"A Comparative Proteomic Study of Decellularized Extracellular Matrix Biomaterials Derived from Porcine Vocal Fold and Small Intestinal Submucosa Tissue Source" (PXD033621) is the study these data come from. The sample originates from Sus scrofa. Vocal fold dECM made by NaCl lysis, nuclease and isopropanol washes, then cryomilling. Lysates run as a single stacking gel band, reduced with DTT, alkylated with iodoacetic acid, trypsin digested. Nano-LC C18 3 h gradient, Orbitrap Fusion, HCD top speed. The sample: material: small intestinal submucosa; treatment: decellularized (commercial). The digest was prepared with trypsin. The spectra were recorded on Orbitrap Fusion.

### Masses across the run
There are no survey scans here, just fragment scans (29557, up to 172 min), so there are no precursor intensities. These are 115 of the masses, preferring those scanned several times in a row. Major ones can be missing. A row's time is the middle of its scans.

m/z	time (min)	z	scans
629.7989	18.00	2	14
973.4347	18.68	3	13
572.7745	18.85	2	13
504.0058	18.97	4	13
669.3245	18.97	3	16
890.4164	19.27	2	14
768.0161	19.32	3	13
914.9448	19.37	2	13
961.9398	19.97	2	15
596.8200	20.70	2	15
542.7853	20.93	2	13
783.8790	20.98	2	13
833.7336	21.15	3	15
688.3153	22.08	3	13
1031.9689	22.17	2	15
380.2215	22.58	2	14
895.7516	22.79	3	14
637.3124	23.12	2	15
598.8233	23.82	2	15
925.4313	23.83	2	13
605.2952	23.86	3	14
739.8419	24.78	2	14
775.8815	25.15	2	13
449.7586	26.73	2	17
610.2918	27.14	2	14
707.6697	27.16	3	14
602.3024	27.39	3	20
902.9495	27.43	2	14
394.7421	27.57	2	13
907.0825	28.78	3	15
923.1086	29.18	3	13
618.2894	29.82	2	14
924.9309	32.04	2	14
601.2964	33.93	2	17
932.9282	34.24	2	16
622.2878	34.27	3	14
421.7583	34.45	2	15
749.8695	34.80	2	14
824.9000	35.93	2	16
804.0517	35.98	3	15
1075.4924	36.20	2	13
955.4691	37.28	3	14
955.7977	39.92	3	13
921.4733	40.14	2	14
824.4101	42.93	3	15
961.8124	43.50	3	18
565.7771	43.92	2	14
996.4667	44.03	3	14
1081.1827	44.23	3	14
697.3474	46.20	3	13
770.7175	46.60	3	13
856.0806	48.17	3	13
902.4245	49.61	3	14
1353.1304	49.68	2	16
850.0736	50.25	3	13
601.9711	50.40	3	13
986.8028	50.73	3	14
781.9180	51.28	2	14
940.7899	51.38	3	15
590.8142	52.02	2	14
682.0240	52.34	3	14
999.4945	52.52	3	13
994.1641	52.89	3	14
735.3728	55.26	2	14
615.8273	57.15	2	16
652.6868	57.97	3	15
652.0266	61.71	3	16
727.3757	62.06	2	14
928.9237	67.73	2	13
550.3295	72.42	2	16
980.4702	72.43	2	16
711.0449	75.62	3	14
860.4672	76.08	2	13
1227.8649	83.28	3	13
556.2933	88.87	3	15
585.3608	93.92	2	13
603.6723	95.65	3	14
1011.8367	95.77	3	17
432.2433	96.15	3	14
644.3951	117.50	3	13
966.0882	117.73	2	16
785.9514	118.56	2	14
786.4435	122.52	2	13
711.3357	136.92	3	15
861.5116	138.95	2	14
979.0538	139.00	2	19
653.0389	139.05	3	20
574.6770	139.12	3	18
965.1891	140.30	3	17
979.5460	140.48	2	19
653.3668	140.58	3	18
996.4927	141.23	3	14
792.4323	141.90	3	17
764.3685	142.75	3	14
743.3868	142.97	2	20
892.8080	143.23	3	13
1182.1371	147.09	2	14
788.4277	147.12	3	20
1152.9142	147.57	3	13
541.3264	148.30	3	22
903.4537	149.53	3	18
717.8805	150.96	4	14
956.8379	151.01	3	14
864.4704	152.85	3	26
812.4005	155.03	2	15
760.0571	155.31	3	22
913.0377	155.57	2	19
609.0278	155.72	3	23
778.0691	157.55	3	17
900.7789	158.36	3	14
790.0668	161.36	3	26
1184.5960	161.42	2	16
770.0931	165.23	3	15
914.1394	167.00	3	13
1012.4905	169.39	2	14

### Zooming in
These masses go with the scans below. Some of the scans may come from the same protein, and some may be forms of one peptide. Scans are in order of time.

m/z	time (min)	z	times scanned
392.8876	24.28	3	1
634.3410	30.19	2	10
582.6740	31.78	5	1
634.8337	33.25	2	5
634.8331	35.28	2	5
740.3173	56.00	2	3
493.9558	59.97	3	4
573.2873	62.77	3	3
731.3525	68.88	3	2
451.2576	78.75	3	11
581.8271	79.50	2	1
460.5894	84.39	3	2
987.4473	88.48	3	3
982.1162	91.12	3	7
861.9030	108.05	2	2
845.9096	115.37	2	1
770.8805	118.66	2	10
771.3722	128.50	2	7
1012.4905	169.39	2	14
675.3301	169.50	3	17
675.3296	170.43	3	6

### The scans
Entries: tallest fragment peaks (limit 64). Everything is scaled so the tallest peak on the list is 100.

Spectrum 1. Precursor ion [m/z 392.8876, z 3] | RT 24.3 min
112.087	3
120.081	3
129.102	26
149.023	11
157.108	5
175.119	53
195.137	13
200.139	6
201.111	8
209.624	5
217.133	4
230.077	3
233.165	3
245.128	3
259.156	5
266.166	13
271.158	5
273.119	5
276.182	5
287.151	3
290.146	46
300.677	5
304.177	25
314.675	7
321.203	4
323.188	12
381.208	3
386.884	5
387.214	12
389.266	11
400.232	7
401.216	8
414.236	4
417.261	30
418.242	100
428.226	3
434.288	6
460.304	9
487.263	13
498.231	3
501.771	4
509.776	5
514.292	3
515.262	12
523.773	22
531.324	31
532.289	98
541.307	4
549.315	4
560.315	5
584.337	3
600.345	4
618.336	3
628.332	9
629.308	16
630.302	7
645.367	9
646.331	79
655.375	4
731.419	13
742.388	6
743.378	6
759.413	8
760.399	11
Candidates:
1) RFIDNLKDR (0.99)
From: Collagen alpha-1(VI) chain (A0A480QX91)
Matched peaks: 112.087 (imm(R-NH3)); 120.081 (imm(F)); 157.108 (y1-H2O); 175.119 (y1); 201.111 (y3-NH3^2); 209.624 (y3^2); 230.077 (internal DN); 266.166 (y4^2); 273.119 (y2-NH3); 276.182 (a2); 287.151 (b2-NH3); 290.146 (y2); 304.177 (b2); 314.675 (y5-NH3^2); 323.188 (y5^2); 386.884 (p-H2O^3); 387.214 (p-NH3^3); 389.266 (a3); 400.232 (b3-NH3); 401.216 (y3-NH3); 417.261 (b3); 418.242 (y3); 501.771 (b8^2); 515.262 (b4-NH3); 531.324 (y4); 532.289 (b4); 618.336 (a5); 629.308 (b5-NH3); 645.367 (y5); 646.331 (b5); 731.419 (a6); 742.388 (b6-NH3); 759.413 (b6); 760.399 (y6)

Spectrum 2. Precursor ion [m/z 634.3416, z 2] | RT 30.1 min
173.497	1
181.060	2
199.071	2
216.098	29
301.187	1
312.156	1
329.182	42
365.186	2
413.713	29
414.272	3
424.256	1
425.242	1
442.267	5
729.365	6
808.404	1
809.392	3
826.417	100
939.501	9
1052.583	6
Candidates:
1) SQLLPPTQNNR (0.90)
From: Collagen alpha-1(VI) chain (A0A480QX91)
Matched peaks: 199.071 (b2-NH3); 216.098 (b2); 301.187 (a3); 312.156 (b3-NH3); 329.182 (b3); 365.186 (y6^2); 413.713 (y7^2); 414.272 (a4); 424.256 (b4-H2O); 425.242 (b4-NH3); 442.267 (b4); 729.365 (y6); 808.404 (y7-H2O); 809.392 (y7-NH3); 826.417 (y7); 939.501 (y8); 1052.583 (y9)

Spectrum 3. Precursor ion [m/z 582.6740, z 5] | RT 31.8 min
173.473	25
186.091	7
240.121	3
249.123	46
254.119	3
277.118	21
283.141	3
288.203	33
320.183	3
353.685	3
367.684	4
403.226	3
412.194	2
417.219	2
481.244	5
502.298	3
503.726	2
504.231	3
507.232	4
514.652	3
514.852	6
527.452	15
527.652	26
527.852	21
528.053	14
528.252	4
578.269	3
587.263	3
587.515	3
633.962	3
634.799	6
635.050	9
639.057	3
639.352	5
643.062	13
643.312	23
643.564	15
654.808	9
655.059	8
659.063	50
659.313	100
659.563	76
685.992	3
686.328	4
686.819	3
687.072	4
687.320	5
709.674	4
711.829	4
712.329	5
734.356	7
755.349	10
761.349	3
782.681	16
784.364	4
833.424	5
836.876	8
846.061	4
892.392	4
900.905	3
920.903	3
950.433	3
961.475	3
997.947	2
Candidates:
1) FEPGQSHAGVVQYSHNQM[Oxidation]QEHVDLR (0.99)
From: Collagen alpha-1(VI) chain (A0A480QX91)
Matched peaks: 249.123 (a2); 277.118 (b2); 283.141 (internal PGQ); 288.203 (y2); 320.183 (y5^2); 403.226 (y3); 502.298 (y4); 507.232 (internal PGQSH); 527.452 (y23^5); 527.652 (y23^5 M+1); 527.852 (y23^5 M+2); 528.053 (y23^5 M+3); 578.269 (internal PGQSHA); 633.962 (y15^3); 639.352 (y5); 685.992 (y17^3); 686.328 (y17^3 M+1); 709.674 (y18^3); 711.829 (y11^2); 712.329 (y11^2 M+1); 755.349 (y12^2); 784.364 (y20^3); 836.876 (y13^2); 846.061 (y22^3); 892.392 (y14-NH3^2); 900.905 (y14^2); 950.433 (y15^2)

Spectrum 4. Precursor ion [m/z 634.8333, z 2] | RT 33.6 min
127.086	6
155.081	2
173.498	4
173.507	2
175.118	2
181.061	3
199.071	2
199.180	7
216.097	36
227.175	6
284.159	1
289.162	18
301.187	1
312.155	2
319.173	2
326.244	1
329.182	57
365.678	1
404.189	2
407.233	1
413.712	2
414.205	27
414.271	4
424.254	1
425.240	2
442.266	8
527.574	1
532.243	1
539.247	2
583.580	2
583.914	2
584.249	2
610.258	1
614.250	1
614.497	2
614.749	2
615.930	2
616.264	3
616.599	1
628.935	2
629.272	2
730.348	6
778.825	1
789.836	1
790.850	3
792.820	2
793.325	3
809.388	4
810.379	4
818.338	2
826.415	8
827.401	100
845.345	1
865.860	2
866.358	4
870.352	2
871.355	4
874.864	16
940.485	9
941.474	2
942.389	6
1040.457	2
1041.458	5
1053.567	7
Against scan 2, this peptide measures about 0.98 Da heavier. Recurring here: scan 2's b2, b3 and b4. Moved by the same mass, divided by the ion's charge: scan 2's y6 to 730.348, y6^2 to 365.678, y7 to 827.401, y7^2 to 414.205, y8 to 940.485.
Candidates:
1) SQLLPPTQN[Deamidated]NR (0.98)
From: Collagen alpha-1(VI) chain (A0A480QX91)
Matched peaks: 175.118 (y1); 199.071 (b2-NH3); 199.180 (internal LL-CO); 216.097 (b2); 227.175 (internal LL); 289.162 (y2); 301.187 (a3); 312.155 (b3-NH3); 329.182 (b3); 365.678 (y6^2); 404.189 (y3); 414.205 (y7^2); 414.271 (a4); 424.254 (b4-H2O); 425.240 (b4-NH3); 442.266 (b4); 532.243 (y4); 539.247 (internal PPTQN[Deamidated]); 616.264 (y5-NH3); 730.348 (y6); 809.388 (y7-H2O); 810.379 (y7-NH3); 827.401 (y7); 940.485 (y8); 1053.567 (y9)

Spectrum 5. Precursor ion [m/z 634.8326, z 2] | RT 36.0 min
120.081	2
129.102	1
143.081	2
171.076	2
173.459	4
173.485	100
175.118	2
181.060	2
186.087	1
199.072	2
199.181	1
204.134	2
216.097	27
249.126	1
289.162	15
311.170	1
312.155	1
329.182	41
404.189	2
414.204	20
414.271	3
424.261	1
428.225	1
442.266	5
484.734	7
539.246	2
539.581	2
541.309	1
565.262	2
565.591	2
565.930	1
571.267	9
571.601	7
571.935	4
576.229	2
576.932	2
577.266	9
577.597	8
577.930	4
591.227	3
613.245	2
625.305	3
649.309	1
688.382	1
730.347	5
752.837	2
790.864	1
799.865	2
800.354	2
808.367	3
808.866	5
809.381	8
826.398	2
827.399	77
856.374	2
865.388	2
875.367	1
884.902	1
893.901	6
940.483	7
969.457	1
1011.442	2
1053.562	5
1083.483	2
Same precursor as scan 4, but 2 min later. Shared peaks include scan 4's y1, y2, y3, y6, y7, y7^2, y8 and y9.
Candidates:
1) SQLLPPTQN[Deamidated]NR (0.98)
From: Collagen alpha-1(VI) chain (A0A480QX91)
Matched peaks: 175.118 (y1); 199.072 (b2-NH3); 216.097 (b2); 289.162 (y2); 311.170 (b3-H2O); 312.155 (b3-NH3); 329.182 (b3); 404.189 (y3); 414.204 (y7^2); 414.271 (a4); 442.266 (b4); 539.246 (internal PPTQN[Deamidated]); 730.347 (y6); 809.381 (y7-H2O); 827.399 (y7); 940.483 (y8); 1053.562 (y9)

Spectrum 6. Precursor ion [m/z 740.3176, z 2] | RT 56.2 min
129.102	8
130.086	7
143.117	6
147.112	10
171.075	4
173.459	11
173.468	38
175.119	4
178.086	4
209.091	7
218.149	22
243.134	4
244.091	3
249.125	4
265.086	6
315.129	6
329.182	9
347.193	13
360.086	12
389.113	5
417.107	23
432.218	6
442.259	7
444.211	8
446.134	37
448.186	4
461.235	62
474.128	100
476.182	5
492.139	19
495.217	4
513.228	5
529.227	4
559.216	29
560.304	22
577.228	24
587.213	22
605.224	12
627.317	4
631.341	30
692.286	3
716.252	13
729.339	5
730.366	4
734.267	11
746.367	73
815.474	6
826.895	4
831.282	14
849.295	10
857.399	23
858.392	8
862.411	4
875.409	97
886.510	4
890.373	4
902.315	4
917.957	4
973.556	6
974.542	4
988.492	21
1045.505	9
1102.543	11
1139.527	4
Candidates:
1) EPC[Trioxidation]GGLEDAVNEAK (0.90)
From: Collagen alpha-1(VI) chain (A0A480QX91)
Matched peaks: 129.102 (y1-H2O); 130.086 (y1-NH3); 147.112 (y1); 209.091 (b2-H2O); 218.149 (y2); 243.134 (internal LE); 244.091 (internal NE); 315.129 (internal NEA); 329.182 (y3-H2O); 347.193 (y3); 360.086 (b3-H2O); 417.107 (b4-H2O); 444.211 (y4-NH3); 461.235 (y4); 474.128 (b5-H2O); 476.182 (internal PC[Trioxidation]GGL); 492.139 (b5); 560.304 (y5); 577.228 (a6); 587.213 (b6-H2O); 605.224 (b6); 631.341 (y6); 716.252 (b7-H2O); 729.339 (y7-NH3); 734.267 (b7); 746.367 (y7); 831.282 (b8-H2O); 849.295 (b8); 857.399 (y8-H2O); 858.392 (y8-NH3); 875.409 (y8); 902.315 (b9-H2O); 988.492 (y9); 1102.543 (y11)

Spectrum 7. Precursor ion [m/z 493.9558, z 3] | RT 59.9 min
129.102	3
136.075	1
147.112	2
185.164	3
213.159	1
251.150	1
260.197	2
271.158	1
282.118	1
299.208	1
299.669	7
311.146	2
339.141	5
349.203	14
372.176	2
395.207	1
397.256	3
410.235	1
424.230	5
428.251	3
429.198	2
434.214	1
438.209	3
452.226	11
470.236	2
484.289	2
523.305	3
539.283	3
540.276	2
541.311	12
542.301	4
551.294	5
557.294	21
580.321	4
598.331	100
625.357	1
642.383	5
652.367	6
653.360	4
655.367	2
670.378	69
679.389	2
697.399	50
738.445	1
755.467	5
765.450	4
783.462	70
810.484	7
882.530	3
Candidates:
1) KGLEELLVGGSHLK (0.99)
From: Collagen alpha-1(VI) chain (A0A480QX91)
Matched peaks: 129.102 (y1-H2O); 147.112 (y1); 185.164 (internal LV-CO); 213.159 (internal LV); 251.150 (internal HL); 260.197 (y2); 271.158 (y5^2); 282.118 (internal GSH); 299.208 (b3); 299.669 (y6^2); 339.141 (internal GGSH); 349.203 (y7^2); 372.176 (internal LEE); 395.207 (internal GSHL); 397.256 (y3); 428.251 (b4); 429.198 (internal GLEE); 484.289 (y4); 523.305 (y5-H2O); 539.283 (b5-H2O); 541.311 (y5); 542.301 (b11^2); 557.294 (b5); 580.321 (y6-H2O); 598.331 (y6); 642.383 (a6); 652.367 (b6-H2O); 670.378 (b6); 679.389 (y7-H2O); 697.399 (y7); 755.467 (a7); 765.450 (b7-H2O); 783.462 (b7); 810.484 (y8); 882.530 (b8)

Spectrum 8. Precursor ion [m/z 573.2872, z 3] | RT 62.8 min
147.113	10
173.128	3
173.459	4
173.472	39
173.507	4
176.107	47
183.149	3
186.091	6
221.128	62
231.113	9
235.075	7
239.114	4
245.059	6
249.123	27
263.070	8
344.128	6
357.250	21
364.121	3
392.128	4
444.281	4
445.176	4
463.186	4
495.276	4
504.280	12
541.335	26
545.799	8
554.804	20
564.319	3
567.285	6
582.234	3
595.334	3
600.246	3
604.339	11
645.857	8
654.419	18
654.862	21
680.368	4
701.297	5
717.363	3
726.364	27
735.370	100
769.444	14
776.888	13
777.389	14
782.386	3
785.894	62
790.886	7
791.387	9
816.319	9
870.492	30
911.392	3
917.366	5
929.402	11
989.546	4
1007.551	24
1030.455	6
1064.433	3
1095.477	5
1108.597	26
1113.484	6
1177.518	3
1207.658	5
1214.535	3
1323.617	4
Candidates:
1) FTC[Carboxymethyl]TVTHTDLPSPLK (0.99)
From: Ig mu chain C region (A0A8D0WBN2)
Matched peaks: 147.113 (y1); 221.128 (a2); 231.113 (b2-H2O); 235.075 (internal TC[Carboxymethyl]-CO); 239.114 (internal TH); 245.059 (internal TC[Carboxymethyl]-H2O); 249.123 (b2); 263.070 (internal TC[Carboxymethyl]); 357.250 (y3); 392.128 (b3-H2O); 444.281 (y4); 463.186 (internal TC[Carboxymethyl]TV); 495.276 (y9-H2O^2); 504.280 (y9^2); 541.335 (y5); 545.799 (y10-H2O^2); 554.804 (y10^2); 567.285 (p-H2O^3); 595.334 (y11-H2O^2); 604.339 (y11^2); 645.857 (y12-H2O^2); 654.419 (y6); 654.862 (y12^2); 726.364 (y13-H2O^2); 735.370 (y13^2); 769.444 (y7); 776.888 (y14-H2O^2); 777.389 (y14-H2O^2 M+1); 785.894 (y14^2); 870.492 (y8); 989.546 (y9-H2O); 1007.551 (y9); 1064.433 (b9); 1108.597 (y10); 1177.518 (b10); 1207.658 (y11)

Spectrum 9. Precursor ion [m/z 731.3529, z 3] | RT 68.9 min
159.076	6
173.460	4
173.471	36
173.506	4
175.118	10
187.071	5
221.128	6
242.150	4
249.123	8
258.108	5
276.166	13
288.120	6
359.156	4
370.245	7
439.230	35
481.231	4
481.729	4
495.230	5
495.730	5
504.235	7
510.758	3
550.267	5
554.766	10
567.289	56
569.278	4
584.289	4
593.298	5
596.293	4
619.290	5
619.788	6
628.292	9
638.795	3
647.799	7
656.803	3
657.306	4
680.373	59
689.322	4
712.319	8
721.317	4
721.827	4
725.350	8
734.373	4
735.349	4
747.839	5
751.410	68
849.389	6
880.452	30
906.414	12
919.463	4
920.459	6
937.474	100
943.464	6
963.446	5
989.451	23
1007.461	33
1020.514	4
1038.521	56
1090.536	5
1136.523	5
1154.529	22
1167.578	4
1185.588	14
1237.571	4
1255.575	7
Candidates:
1) KLQW[Dioxidation]M[Oxidation]GGGTFTGEALQYTR (0.90)
From: Collagen alpha-1(VI) chain (A0A480QX91)
Matched peaks: 159.076 (internal GT); 175.118 (y1); 187.071 (internal GE); 221.128 (internal TF-CO); 242.150 (internal LQ); 249.123 (internal TF); 258.108 (internal GEA); 276.166 (y2); 288.120 (internal TGE); 359.156 (internal TGEA); 370.245 (b3); 439.230 (y3); 495.230 (b9-H2O^2); 495.730 (b9-H2O^2 M+1); 504.235 (b9^2); 510.758 (y9-H2O^2); 550.267 (y4-NH3); 567.289 (y4); 584.289 (y10-H2O^2); 593.298 (y10^2); 619.290 (b11-H2O^2); 619.788 (b11-H2O^2 M+1); 628.292 (b11^2); 647.799 (b12-H2O^2); 656.803 (b12^2); 657.306 (b12^2 M+1); 680.373 (y5); 712.319 (b13-H2O^2); 721.317 (b13^2); 725.350 (p-H2O^3); 735.349 (b5); 747.839 (b14-H2O^2); 751.410 (y6); 849.389 (b7); 880.452 (y7); 906.414 (b8); 919.463 (y8-H2O); 937.474 (y8); 943.464 (b9-CH4SO); 989.451 (b9-H2O); 1007.461 (b9); 1020.514 (y9-H2O); 1038.521 (y9); 1090.536 (b10-CH4SO); 1136.523 (b10-H2O); 1154.529 (b10); 1167.578 (y10-H2O); 1185.588 (y10); 1237.571 (b11-H2O); 1255.575 (b11)

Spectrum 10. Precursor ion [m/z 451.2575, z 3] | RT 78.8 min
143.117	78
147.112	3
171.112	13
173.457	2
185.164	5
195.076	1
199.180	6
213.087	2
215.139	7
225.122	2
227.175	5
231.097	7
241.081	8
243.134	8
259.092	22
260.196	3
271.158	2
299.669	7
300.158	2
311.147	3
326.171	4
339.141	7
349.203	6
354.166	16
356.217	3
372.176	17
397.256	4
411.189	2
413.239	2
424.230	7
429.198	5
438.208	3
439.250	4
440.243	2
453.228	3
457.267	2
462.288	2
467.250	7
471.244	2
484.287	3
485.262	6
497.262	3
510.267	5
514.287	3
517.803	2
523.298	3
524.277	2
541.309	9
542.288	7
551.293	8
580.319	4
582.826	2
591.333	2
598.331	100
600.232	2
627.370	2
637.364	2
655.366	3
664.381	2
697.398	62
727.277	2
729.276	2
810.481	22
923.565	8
Compared with scan 7, the neutral mass is about 128.09 Da lighter. Recurring here: scan 7's y4, y5, y5^2, y6, y6^2, y7, y7^2 and y8. Shifted by that mass: scan 7's b3 to 171.112 (b2 here), b4 to 300.158 (b3 here), b5 to 429.198 (b4 here), b6 to 542.288 (b5 here), b7 to 655.366 (b6 here).
Candidates:
1) GLEELLVGGSHLK (0.99)
From: Collagen alpha-1(VI) chain (A0A480QX91)
Matched peaks: 143.117 (a2); 147.112 (y1); 171.112 (b2); 199.180 (internal LL-CO); 215.139 (internal LE-CO); 225.122 (internal LE-H2O); 227.175 (internal LL); 231.097 (internal EE-CO); 241.081 (internal EE-H2O); 243.134 (internal LE); 259.092 (internal EE); 260.196 (y2); 271.158 (y5^2); 299.669 (y6^2); 300.158 (b3); 339.141 (internal GGSH); 349.203 (y7^2); 354.166 (internal LEE-H2O); 356.217 (internal ELL); 372.176 (internal LEE); 397.256 (y3); 411.189 (b4-H2O); 429.198 (b4); 462.288 (y9^2); 484.287 (y4); 485.262 (internal LEEL); 514.287 (a5); 517.803 (y10-H2O^2); 523.298 (y5-H2O); 524.277 (b5-H2O); 541.309 (y5); 542.288 (b5); 580.319 (y6-H2O); 591.333 (y11^2); 598.331 (y6); 627.370 (a6); 655.366 (b6); 697.398 (y7); 810.481 (y8); 923.565 (y9)

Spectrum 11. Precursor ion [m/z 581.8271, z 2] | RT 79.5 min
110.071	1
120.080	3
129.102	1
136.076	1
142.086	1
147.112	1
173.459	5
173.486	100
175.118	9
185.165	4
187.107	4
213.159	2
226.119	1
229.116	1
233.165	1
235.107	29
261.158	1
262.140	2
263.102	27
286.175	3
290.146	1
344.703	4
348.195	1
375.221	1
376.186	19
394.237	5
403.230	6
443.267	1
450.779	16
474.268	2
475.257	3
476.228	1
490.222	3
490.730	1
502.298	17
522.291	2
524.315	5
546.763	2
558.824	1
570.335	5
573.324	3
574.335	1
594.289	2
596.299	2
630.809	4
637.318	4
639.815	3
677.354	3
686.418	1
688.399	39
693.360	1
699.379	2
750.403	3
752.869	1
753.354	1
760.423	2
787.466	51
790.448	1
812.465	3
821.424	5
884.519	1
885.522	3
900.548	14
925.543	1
Candidates:
1) DFIVK[Carboxymethyl]VIDR (0.75)
From: Collagen alpha-1(VI) chain (A0A480QX91), if the peptide is right
Matched peaks: 120.080 (imm(F)); 175.118 (y1); 185.165 (internal IV-CO); 213.159 (internal IV); 229.116 (internal ID); 233.165 (internal FI-CO); 235.107 (a2); 261.158 (internal FI); 263.102 (b2); 286.175 (internal VK[Carboxymethyl]); 290.146 (y2); 344.703 (y5^2); 348.195 (a3); 376.186 (b3); 394.237 (y6^2); 403.230 (y3); 450.779 (y7^2); 475.257 (b4); 502.298 (y4); 524.315 (y8^2); 688.399 (y5); 760.423 (b6); 787.466 (y6); 900.548 (y7)

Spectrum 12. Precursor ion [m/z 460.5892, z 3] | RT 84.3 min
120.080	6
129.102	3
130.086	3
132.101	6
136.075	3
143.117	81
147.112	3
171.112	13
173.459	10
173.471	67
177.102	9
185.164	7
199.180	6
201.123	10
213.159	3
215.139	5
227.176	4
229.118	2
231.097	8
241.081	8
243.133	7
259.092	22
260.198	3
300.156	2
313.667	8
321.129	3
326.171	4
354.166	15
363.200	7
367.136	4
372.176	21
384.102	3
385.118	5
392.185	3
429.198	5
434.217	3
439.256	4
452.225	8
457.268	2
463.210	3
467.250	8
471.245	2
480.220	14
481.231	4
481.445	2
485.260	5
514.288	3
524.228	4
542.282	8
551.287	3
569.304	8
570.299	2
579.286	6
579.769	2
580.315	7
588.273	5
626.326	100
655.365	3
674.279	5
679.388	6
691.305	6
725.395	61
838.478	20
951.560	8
Relative to scan 10, this peptide measures about 28.00 Da heavier. The peaks in common include scan 10's b2, b3, b4, b5, b6, y1 and y2. Shifted by that mass, divided by the ion's charge: scan 10's y5 to 569.304, y6 to 626.326, y6^2 to 313.667, y7 to 725.395, y7^2 to 363.200.
Candidates:
1) GLEELLVGGS[Formyl]HLK (0.85)
From: Collagen alpha-1(VI) chain (A0A480QX91)
Matched peaks: 129.102 (y1-H2O); 130.086 (y1-NH3); 143.117 (a2); 147.112 (y1); 171.112 (b2); 185.164 (internal LV-CO); 199.180 (internal LL-CO); 213.159 (internal LV); 215.139 (internal LE-CO); 227.176 (internal LL); 231.097 (internal EE-CO); 241.081 (internal EE-H2O); 243.133 (internal LE); 259.092 (internal EE); 260.198 (y2); 300.156 (b3); 313.667 (y6^2); 354.166 (internal LEE-H2O); 363.200 (y7^2); 367.136 (internal GGS[Formyl]H); 372.176 (internal LEE); 429.198 (b4); 485.260 (internal LEEL); 514.288 (a5); 542.282 (b5); 569.304 (y5); 626.326 (y6); 655.365 (b6); 725.395 (y7); 838.478 (y8); 951.560 (y9)

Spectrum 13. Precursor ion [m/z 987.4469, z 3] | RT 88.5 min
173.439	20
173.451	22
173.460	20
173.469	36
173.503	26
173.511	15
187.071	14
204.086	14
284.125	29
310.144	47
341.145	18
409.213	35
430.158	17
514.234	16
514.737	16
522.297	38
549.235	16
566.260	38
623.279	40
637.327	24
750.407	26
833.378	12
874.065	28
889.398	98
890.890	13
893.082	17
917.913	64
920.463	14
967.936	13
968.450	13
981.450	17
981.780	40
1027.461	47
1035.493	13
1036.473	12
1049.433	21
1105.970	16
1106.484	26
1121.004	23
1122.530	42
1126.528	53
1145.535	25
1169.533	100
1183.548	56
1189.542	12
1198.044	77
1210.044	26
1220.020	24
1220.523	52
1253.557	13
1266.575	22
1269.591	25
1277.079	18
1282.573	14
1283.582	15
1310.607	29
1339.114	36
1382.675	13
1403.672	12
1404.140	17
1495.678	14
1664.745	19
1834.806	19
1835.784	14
Candidates: unknown

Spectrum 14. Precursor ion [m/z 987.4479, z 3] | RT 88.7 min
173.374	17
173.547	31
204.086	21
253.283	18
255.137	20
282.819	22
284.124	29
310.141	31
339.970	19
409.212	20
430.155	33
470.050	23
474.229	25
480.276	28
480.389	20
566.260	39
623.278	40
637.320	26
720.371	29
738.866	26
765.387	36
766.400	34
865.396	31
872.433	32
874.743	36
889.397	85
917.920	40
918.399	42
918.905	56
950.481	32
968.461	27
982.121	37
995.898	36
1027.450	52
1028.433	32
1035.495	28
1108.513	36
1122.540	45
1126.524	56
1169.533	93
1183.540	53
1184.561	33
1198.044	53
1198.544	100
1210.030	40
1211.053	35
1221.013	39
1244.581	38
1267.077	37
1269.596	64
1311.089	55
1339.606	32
Candidates: no peptide assigned

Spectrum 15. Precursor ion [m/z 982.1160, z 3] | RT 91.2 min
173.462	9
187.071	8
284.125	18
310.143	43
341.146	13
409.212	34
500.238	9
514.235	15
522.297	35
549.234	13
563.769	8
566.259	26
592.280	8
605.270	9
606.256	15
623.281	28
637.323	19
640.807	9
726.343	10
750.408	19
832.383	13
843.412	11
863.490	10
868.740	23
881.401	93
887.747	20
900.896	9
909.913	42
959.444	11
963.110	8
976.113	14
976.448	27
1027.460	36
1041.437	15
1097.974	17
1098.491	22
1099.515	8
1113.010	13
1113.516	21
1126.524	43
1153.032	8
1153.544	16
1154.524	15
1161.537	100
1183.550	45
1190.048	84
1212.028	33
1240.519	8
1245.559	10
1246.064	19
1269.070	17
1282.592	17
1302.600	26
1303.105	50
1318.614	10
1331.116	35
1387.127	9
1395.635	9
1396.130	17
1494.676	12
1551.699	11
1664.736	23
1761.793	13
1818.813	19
Candidates: not identified

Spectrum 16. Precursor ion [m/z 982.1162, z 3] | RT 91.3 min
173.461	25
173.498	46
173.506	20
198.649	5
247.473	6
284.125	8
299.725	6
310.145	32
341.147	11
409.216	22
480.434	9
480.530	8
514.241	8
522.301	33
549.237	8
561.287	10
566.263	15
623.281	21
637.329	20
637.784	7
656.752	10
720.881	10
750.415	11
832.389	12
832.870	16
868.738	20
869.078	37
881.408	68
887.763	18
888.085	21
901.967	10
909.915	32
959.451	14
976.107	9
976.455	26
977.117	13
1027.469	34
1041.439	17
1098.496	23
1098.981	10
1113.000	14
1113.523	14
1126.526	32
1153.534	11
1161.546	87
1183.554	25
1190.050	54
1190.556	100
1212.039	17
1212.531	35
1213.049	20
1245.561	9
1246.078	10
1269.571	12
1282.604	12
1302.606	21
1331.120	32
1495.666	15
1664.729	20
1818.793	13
Candidates: no peptide assigned

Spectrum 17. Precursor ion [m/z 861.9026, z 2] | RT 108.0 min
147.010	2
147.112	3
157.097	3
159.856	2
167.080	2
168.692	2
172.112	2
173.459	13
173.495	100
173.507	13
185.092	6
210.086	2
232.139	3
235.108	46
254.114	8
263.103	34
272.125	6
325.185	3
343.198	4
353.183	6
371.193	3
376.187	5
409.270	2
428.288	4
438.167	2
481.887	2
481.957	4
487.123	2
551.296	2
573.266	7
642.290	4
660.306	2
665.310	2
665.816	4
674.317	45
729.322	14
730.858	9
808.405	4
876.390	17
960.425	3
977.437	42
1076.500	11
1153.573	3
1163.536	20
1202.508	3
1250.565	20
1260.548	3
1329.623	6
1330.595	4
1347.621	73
Candidates:
1) DFLPSSVTFSW[Dioxidation]NYK (0.85)
From: Ig mu chain C region (A0A8D0WBN2)
Matched peaks: 147.112 (y1); 157.097 (internal PS-CO); 167.080 (internal PS-H2O); 185.092 (internal PS); 235.108 (a2); 254.114 (internal PSS-H2O); 263.103 (b2); 272.125 (internal PSS); 371.193 (internal PSSV); 376.187 (b3); 573.266 (y9-H2O^2); 642.290 (y4); 665.310 (y11-H2O^2); 665.816 (y11-H2O^2 M+1); 674.317 (y11^2); 729.322 (y5); 730.858 (y12^2); 876.390 (y6); 977.437 (y7); 1076.500 (y8); 1163.536 (y9); 1250.565 (y10); 1329.623 (y11-H2O); 1330.595 (y11-NH3); 1347.621 (y11)

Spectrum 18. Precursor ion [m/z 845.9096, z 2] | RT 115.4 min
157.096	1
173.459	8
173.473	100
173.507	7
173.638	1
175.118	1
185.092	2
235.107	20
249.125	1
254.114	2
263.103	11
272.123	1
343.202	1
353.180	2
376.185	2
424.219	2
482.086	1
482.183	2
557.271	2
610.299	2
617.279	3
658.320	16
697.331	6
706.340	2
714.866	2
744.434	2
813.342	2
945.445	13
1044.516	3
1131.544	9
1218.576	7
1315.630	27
Compared with scan 17, this peptide measures about 31.99 Da lighter. Shared peaks include that scan's b2 and b3. Moved by the same mass: that scan's y4 to 610.299, y5 to 697.331, y7 to 945.445, y8 to 1044.516, y9 to 1131.544.
Candidates:
1) DFLPSSVTFSWNYK (0.99)
From: Ig mu chain C region (A0A8D0WBN2)
Matched peaks: 157.096 (internal PS-CO); 185.092 (internal PS); 235.107 (a2); 249.125 (internal TF); 254.114 (internal PSS-H2O); 263.103 (b2); 272.123 (internal PSS); 376.185 (b3); 424.219 (y3); 557.271 (y9-H2O^2); 610.299 (y4); 658.320 (y11^2); 697.331 (y5); 706.340 (y12-NH3^2); 714.866 (y12^2); 945.445 (y7); 1044.516 (y8); 1131.544 (y9); 1218.576 (y10); 1315.630 (y11)

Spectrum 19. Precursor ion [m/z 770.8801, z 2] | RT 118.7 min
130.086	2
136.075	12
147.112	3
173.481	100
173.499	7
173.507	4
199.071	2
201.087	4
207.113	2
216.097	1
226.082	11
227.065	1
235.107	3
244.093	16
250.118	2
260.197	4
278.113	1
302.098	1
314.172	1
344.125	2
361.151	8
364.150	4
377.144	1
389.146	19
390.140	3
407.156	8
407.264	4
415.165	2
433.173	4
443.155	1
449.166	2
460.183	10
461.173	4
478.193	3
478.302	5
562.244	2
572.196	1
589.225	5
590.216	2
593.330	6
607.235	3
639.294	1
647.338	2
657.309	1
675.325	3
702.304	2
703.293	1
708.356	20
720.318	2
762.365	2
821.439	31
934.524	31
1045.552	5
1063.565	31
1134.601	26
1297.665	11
Candidates:
1) ENYAELLDDAFLK (0.99)
From: Collagen alpha-1(VI) chain (A0A480QX91)
Matched peaks: 130.086 (y1-NH3); 136.075 (imm(Y)); 147.112 (y1); 201.087 (internal AE); 207.113 (internal YA-CO); 216.097 (a2); 226.082 (b2-H2O); 227.065 (b2-NH3); 235.107 (internal YA); 244.093 (b2); 250.118 (internal NY-CO); 260.197 (y2); 278.113 (internal NY); 302.098 (internal DDA); 314.172 (internal AEL); 364.150 (internal YAE); 389.146 (b3-H2O); 407.156 (b3); 407.264 (y3); 449.166 (internal DDAF); 460.183 (b4-H2O); 478.193 (b4); 478.302 (y4); 589.225 (b5-H2O); 593.330 (y5); 607.235 (b5); 702.304 (b6-H2O); 703.293 (b6-NH3); 708.356 (y6); 720.318 (b6); 762.365 (p-NH3^2); 821.439 (y7); 934.524 (y8); 1045.552 (y9-H2O); 1063.565 (y9); 1134.601 (y10); 1297.665 (y11)

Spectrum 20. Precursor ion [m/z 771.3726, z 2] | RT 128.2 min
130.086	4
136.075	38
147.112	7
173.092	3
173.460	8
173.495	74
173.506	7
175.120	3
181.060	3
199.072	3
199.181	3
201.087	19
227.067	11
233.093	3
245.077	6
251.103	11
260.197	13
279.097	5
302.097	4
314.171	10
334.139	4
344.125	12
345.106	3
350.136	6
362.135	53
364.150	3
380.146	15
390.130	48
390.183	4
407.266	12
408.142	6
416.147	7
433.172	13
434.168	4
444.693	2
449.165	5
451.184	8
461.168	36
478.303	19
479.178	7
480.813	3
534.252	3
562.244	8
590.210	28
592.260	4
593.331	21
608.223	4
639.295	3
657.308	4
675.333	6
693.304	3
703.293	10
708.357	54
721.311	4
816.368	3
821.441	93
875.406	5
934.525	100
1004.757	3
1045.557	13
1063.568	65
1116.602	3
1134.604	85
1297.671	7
Against scan 19, the neutral mass is about 0.99 Da heavier. The peaks in common include scan 19's y4, y5, y6, y7, y8, y9, y10 and y11. Moved by the same mass: that scan's b2 to 245.077, b3 to 408.142, b4 to 479.178, b5 to 608.223, b6 to 721.311.
Candidates:
1) EN[Deamidated]YAELLDDAFLK (0.98)
From: Collagen alpha-1(VI) chain (A0A480QX91)
Matched peaks: 130.086 (y1-NH3); 136.075 (imm(Y)); 147.112 (y1); 173.092 (internal AE-CO); 201.087 (internal AE); 227.067 (b2-H2O); 245.077 (b2); 251.103 (internal N[Deamidated]Y-CO); 260.197 (y2); 279.097 (internal N[Deamidated]Y); 302.097 (internal DDA); 314.171 (internal AEL); 334.139 (internal DAF); 350.136 (internal N[Deamidated]YA); 364.150 (internal YAE); 380.146 (a3); 390.130 (b3-H2O); 407.266 (y3); 408.142 (b3); 449.165 (internal DDAF); 451.184 (a4); 461.168 (b4-H2O); 478.303 (y4); 479.178 (b4); 590.210 (b5-H2O); 593.331 (y5); 608.223 (b5); 703.293 (b6-H2O); 708.357 (y6); 721.311 (b6); 821.441 (y7); 934.525 (y8); 1045.557 (y9-H2O); 1063.568 (y9); 1116.602 (y10-H2O); 1134.604 (y10); 1297.671 (y11)

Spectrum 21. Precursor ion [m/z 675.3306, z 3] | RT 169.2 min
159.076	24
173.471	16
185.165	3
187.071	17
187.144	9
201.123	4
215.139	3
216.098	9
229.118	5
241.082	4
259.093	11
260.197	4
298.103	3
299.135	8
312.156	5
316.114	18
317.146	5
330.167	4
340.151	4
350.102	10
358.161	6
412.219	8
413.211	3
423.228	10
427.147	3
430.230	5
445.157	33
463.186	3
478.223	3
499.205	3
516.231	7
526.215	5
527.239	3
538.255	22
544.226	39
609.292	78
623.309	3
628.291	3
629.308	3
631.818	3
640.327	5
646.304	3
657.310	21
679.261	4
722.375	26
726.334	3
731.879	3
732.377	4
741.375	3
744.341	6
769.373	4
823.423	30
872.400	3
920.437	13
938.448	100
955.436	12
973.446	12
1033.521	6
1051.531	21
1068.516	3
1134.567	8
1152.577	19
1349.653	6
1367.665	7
Candidates:
1) DAEEVISQTIDTIADM[Dioxidation]IK (0.90)
From: a variant or close relative of Collagen alpha-1(VI) chain (A0A480QX91)
Matched peaks: 159.076 (a2); 187.071 (b2); 187.144 (internal TI-CO); 201.123 (internal IS); 215.139 (internal TI); 216.098 (internal SQ); 229.118 (internal EV); 241.082 (internal EE-H2O); 259.093 (internal EE); 260.197 (y2); 298.103 (b3-H2O); 299.135 (internal SQT-H2O); 312.156 (internal TID-H2O); 316.114 (b3); 317.146 (internal SQT); 330.167 (internal TID); 340.151 (internal EEV-H2O); 350.102 (internal ADM[Dioxidation]); 358.161 (internal EEV); 412.219 (y7^2); 423.228 (y3); 427.147 (b4-H2O); 430.230 (internal ISQT); 445.157 (b4); 463.186 (internal IADM[Dioxidation]); 516.231 (a5); 526.215 (b5-H2O); 538.255 (y4); 544.226 (b5); 609.292 (y5); 631.818 (y11-H2O^2); 657.310 (b6); 722.375 (y6); 726.334 (b7-H2O); 731.879 (y13-H2O^2); 732.377 (y13-H2O^2 M+1); 744.341 (b7); 823.423 (y7); 872.400 (b8); 920.437 (y8-H2O); 938.448 (y8); 955.436 (b9-H2O); 973.446 (b9); 1033.521 (y9-H2O); 1051.531 (y9); 1068.516 (b10-H2O); 1134.567 (y10-H2O); 1152.577 (y10); 1349.653 (y12-H2O); 1367.665 (y12)

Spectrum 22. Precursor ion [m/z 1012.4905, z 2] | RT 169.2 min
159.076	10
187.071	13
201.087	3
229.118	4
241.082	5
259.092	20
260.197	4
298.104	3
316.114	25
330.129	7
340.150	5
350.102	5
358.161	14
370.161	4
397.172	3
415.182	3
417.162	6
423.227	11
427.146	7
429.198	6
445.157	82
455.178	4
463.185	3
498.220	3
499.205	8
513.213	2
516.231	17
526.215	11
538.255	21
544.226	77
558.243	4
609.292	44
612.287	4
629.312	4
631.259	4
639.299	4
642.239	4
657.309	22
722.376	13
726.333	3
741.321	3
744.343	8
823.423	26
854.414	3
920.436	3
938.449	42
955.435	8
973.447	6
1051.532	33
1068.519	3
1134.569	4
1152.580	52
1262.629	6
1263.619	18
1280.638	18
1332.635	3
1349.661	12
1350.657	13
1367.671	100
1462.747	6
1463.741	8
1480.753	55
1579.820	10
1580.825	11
The same neutral mass as scan 21, in a different charge state and at about the same time. The peaks in common include that scan's y4, y5, y6, y7, y8, y9, y10 and y12.
Candidates:
1) DAEEVISQTIDTIADM[Dioxidation]IK (0.90)
From: a variant or close relative of Collagen alpha-1(VI) chain (A0A480QX91)
Matched peaks: 159.076 (a2); 187.071 (b2); 201.087 (internal AE); 229.118 (internal EV); 241.082 (internal EE-H2O); 259.092 (internal EE); 260.197 (y2); 298.104 (b3-H2O); 316.114 (b3); 330.129 (internal AEE); 340.150 (internal EEV-H2O); 350.102 (internal ADM[Dioxidation]); 358.161 (internal EEV); 417.162 (a4); 423.227 (y3); 427.146 (b4-H2O); 429.198 (internal AEEV); 445.157 (b4); 463.185 (internal IADM[Dioxidation]); 516.231 (a5); 526.215 (b5-H2O); 538.255 (y4); 544.226 (b5); 609.292 (y5); 629.312 (a6); 639.299 (b6-H2O); 657.309 (b6); 722.376 (y6); 726.333 (b7-H2O); 744.343 (b7); 823.423 (y7); 920.436 (y8-H2O); 938.449 (y8); 955.435 (b9-H2O); 973.447 (b9); 1051.532 (y9); 1068.519 (b10-H2O); 1134.569 (y10-H2O); 1152.580 (y10); 1262.629 (y11-H2O); 1263.619 (y11-NH3); 1280.638 (y11); 1349.661 (y12-H2O); 1350.657 (y12-NH3); 1367.671 (y12); 1462.747 (y13-H2O); 1463.741 (y13-NH3); 1480.753 (y13); 1579.820 (y14); 1580.825 (y14 M+1)

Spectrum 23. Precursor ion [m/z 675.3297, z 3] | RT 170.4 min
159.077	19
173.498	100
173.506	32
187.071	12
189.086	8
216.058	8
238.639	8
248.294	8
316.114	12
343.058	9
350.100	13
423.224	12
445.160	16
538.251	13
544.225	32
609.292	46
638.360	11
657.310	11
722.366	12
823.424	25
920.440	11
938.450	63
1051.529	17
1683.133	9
The same neutral mass as scan 22, at another charge. The peaks in common include that scan's b6, y3, y4, y5, y6, y7, y8 and y9.
Candidates:
1) DAEEVISQTIDTIADM[Dioxidation]IK (0.90)
From: a variant or close relative of Collagen alpha-1(VI) chain (A0A480QX91)
Matched peaks: 159.077 (a2); 187.071 (b2); 316.114 (b3); 350.100 (internal ADM[Dioxidation]); 423.224 (y3); 445.160 (b4); 538.251 (y4); 544.225 (b5); 609.292 (y5); 657.310 (b6); 722.366 (y6); 823.424 (y7); 920.440 (y8-H2O); 938.450 (y8); 1051.529 (y9)

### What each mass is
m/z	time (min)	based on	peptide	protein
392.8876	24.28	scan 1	RFIDNLKDR	Collagen alpha-1(VI) chain (A0A480QX91)
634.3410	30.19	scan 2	SQLLPPTQNNR	Collagen alpha-1(VI) chain (A0A480QX91)
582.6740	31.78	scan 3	FEPGQSHAGVVQYSHNQM[Oxidation]QEHVDLR	Collagen alpha-1(VI) chain (A0A480QX91)
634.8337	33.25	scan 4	SQLLPPTQN[Deamidated]NR	Collagen alpha-1(VI) chain (A0A480QX91)
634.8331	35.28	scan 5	SQLLPPTQN[Deamidated]NR	Collagen alpha-1(VI) chain (A0A480QX91)
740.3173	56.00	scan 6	EPC[Trioxidation]GGLEDAVNEAK	Collagen alpha-1(VI) chain (A0A480QX91)
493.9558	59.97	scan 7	KGLEELLVGGSHLK	Collagen alpha-1(VI) chain (A0A480QX91)
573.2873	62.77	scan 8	FTC[Carboxymethyl]TVTHTDLPSPLK	Ig mu chain C region (A0A8D0WBN2)
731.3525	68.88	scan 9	KLQW[Dioxidation]M[Oxidation]GGGTFTGEALQYTR	Collagen alpha-1(VI) chain (A0A480QX91)
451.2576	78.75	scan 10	GLEELLVGGSHLK	Collagen alpha-1(VI) chain (A0A480QX91)
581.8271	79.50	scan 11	DFIVK[Carboxymethyl]VIDR (uncertain)	Collagen alpha-1(VI) chain (A0A480QX91), if the peptide is right
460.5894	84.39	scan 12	GLEELLVGGS[Formyl]HLK	Collagen alpha-1(VI) chain (A0A480QX91)
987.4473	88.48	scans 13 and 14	unlabelled	-
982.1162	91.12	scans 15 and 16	unlabelled	-
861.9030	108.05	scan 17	DFLPSSVTFSW[Dioxidation]NYK	Ig mu chain C region (A0A8D0WBN2)
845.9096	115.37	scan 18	DFLPSSVTFSWNYK	Ig mu chain C region (A0A8D0WBN2)
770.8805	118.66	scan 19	ENYAELLDDAFLK	Collagen alpha-1(VI) chain (A0A480QX91)
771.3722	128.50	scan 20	EN[Deamidated]YAELLDDAFLK	Collagen alpha-1(VI) chain (A0A480QX91)
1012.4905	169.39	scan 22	DAEEVISQTIDTIADM[Dioxidation]IK	a variant or close relative of Collagen alpha-1(VI) chain (A0A480QX91)
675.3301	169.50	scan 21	DAEEVISQTIDTIADM[Dioxidation]IK	a variant or close relative of Collagen alpha-1(VI) chain (A0A480QX91)
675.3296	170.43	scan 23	DAEEVISQTIDTIADM[Dioxidation]IK	a variant or close relative of Collagen alpha-1(VI) chain (A0A480QX91)

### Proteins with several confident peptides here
- Scans 1, 2, 3, 4, 5, 6, 7, 9, 10, 12, 19, 20, 21, 22 and 23: 9 peptides of Collagen alpha-1(VI) chain (A0A480QX91) or of its close relatives. Scan 11 may belong here too.
- Scans 8, 17 and 18: 2 peptides of Ig mu chain C region (A0A8D0WBN2). These scans cover residues 217-230 and 487-501 of its 662 residues.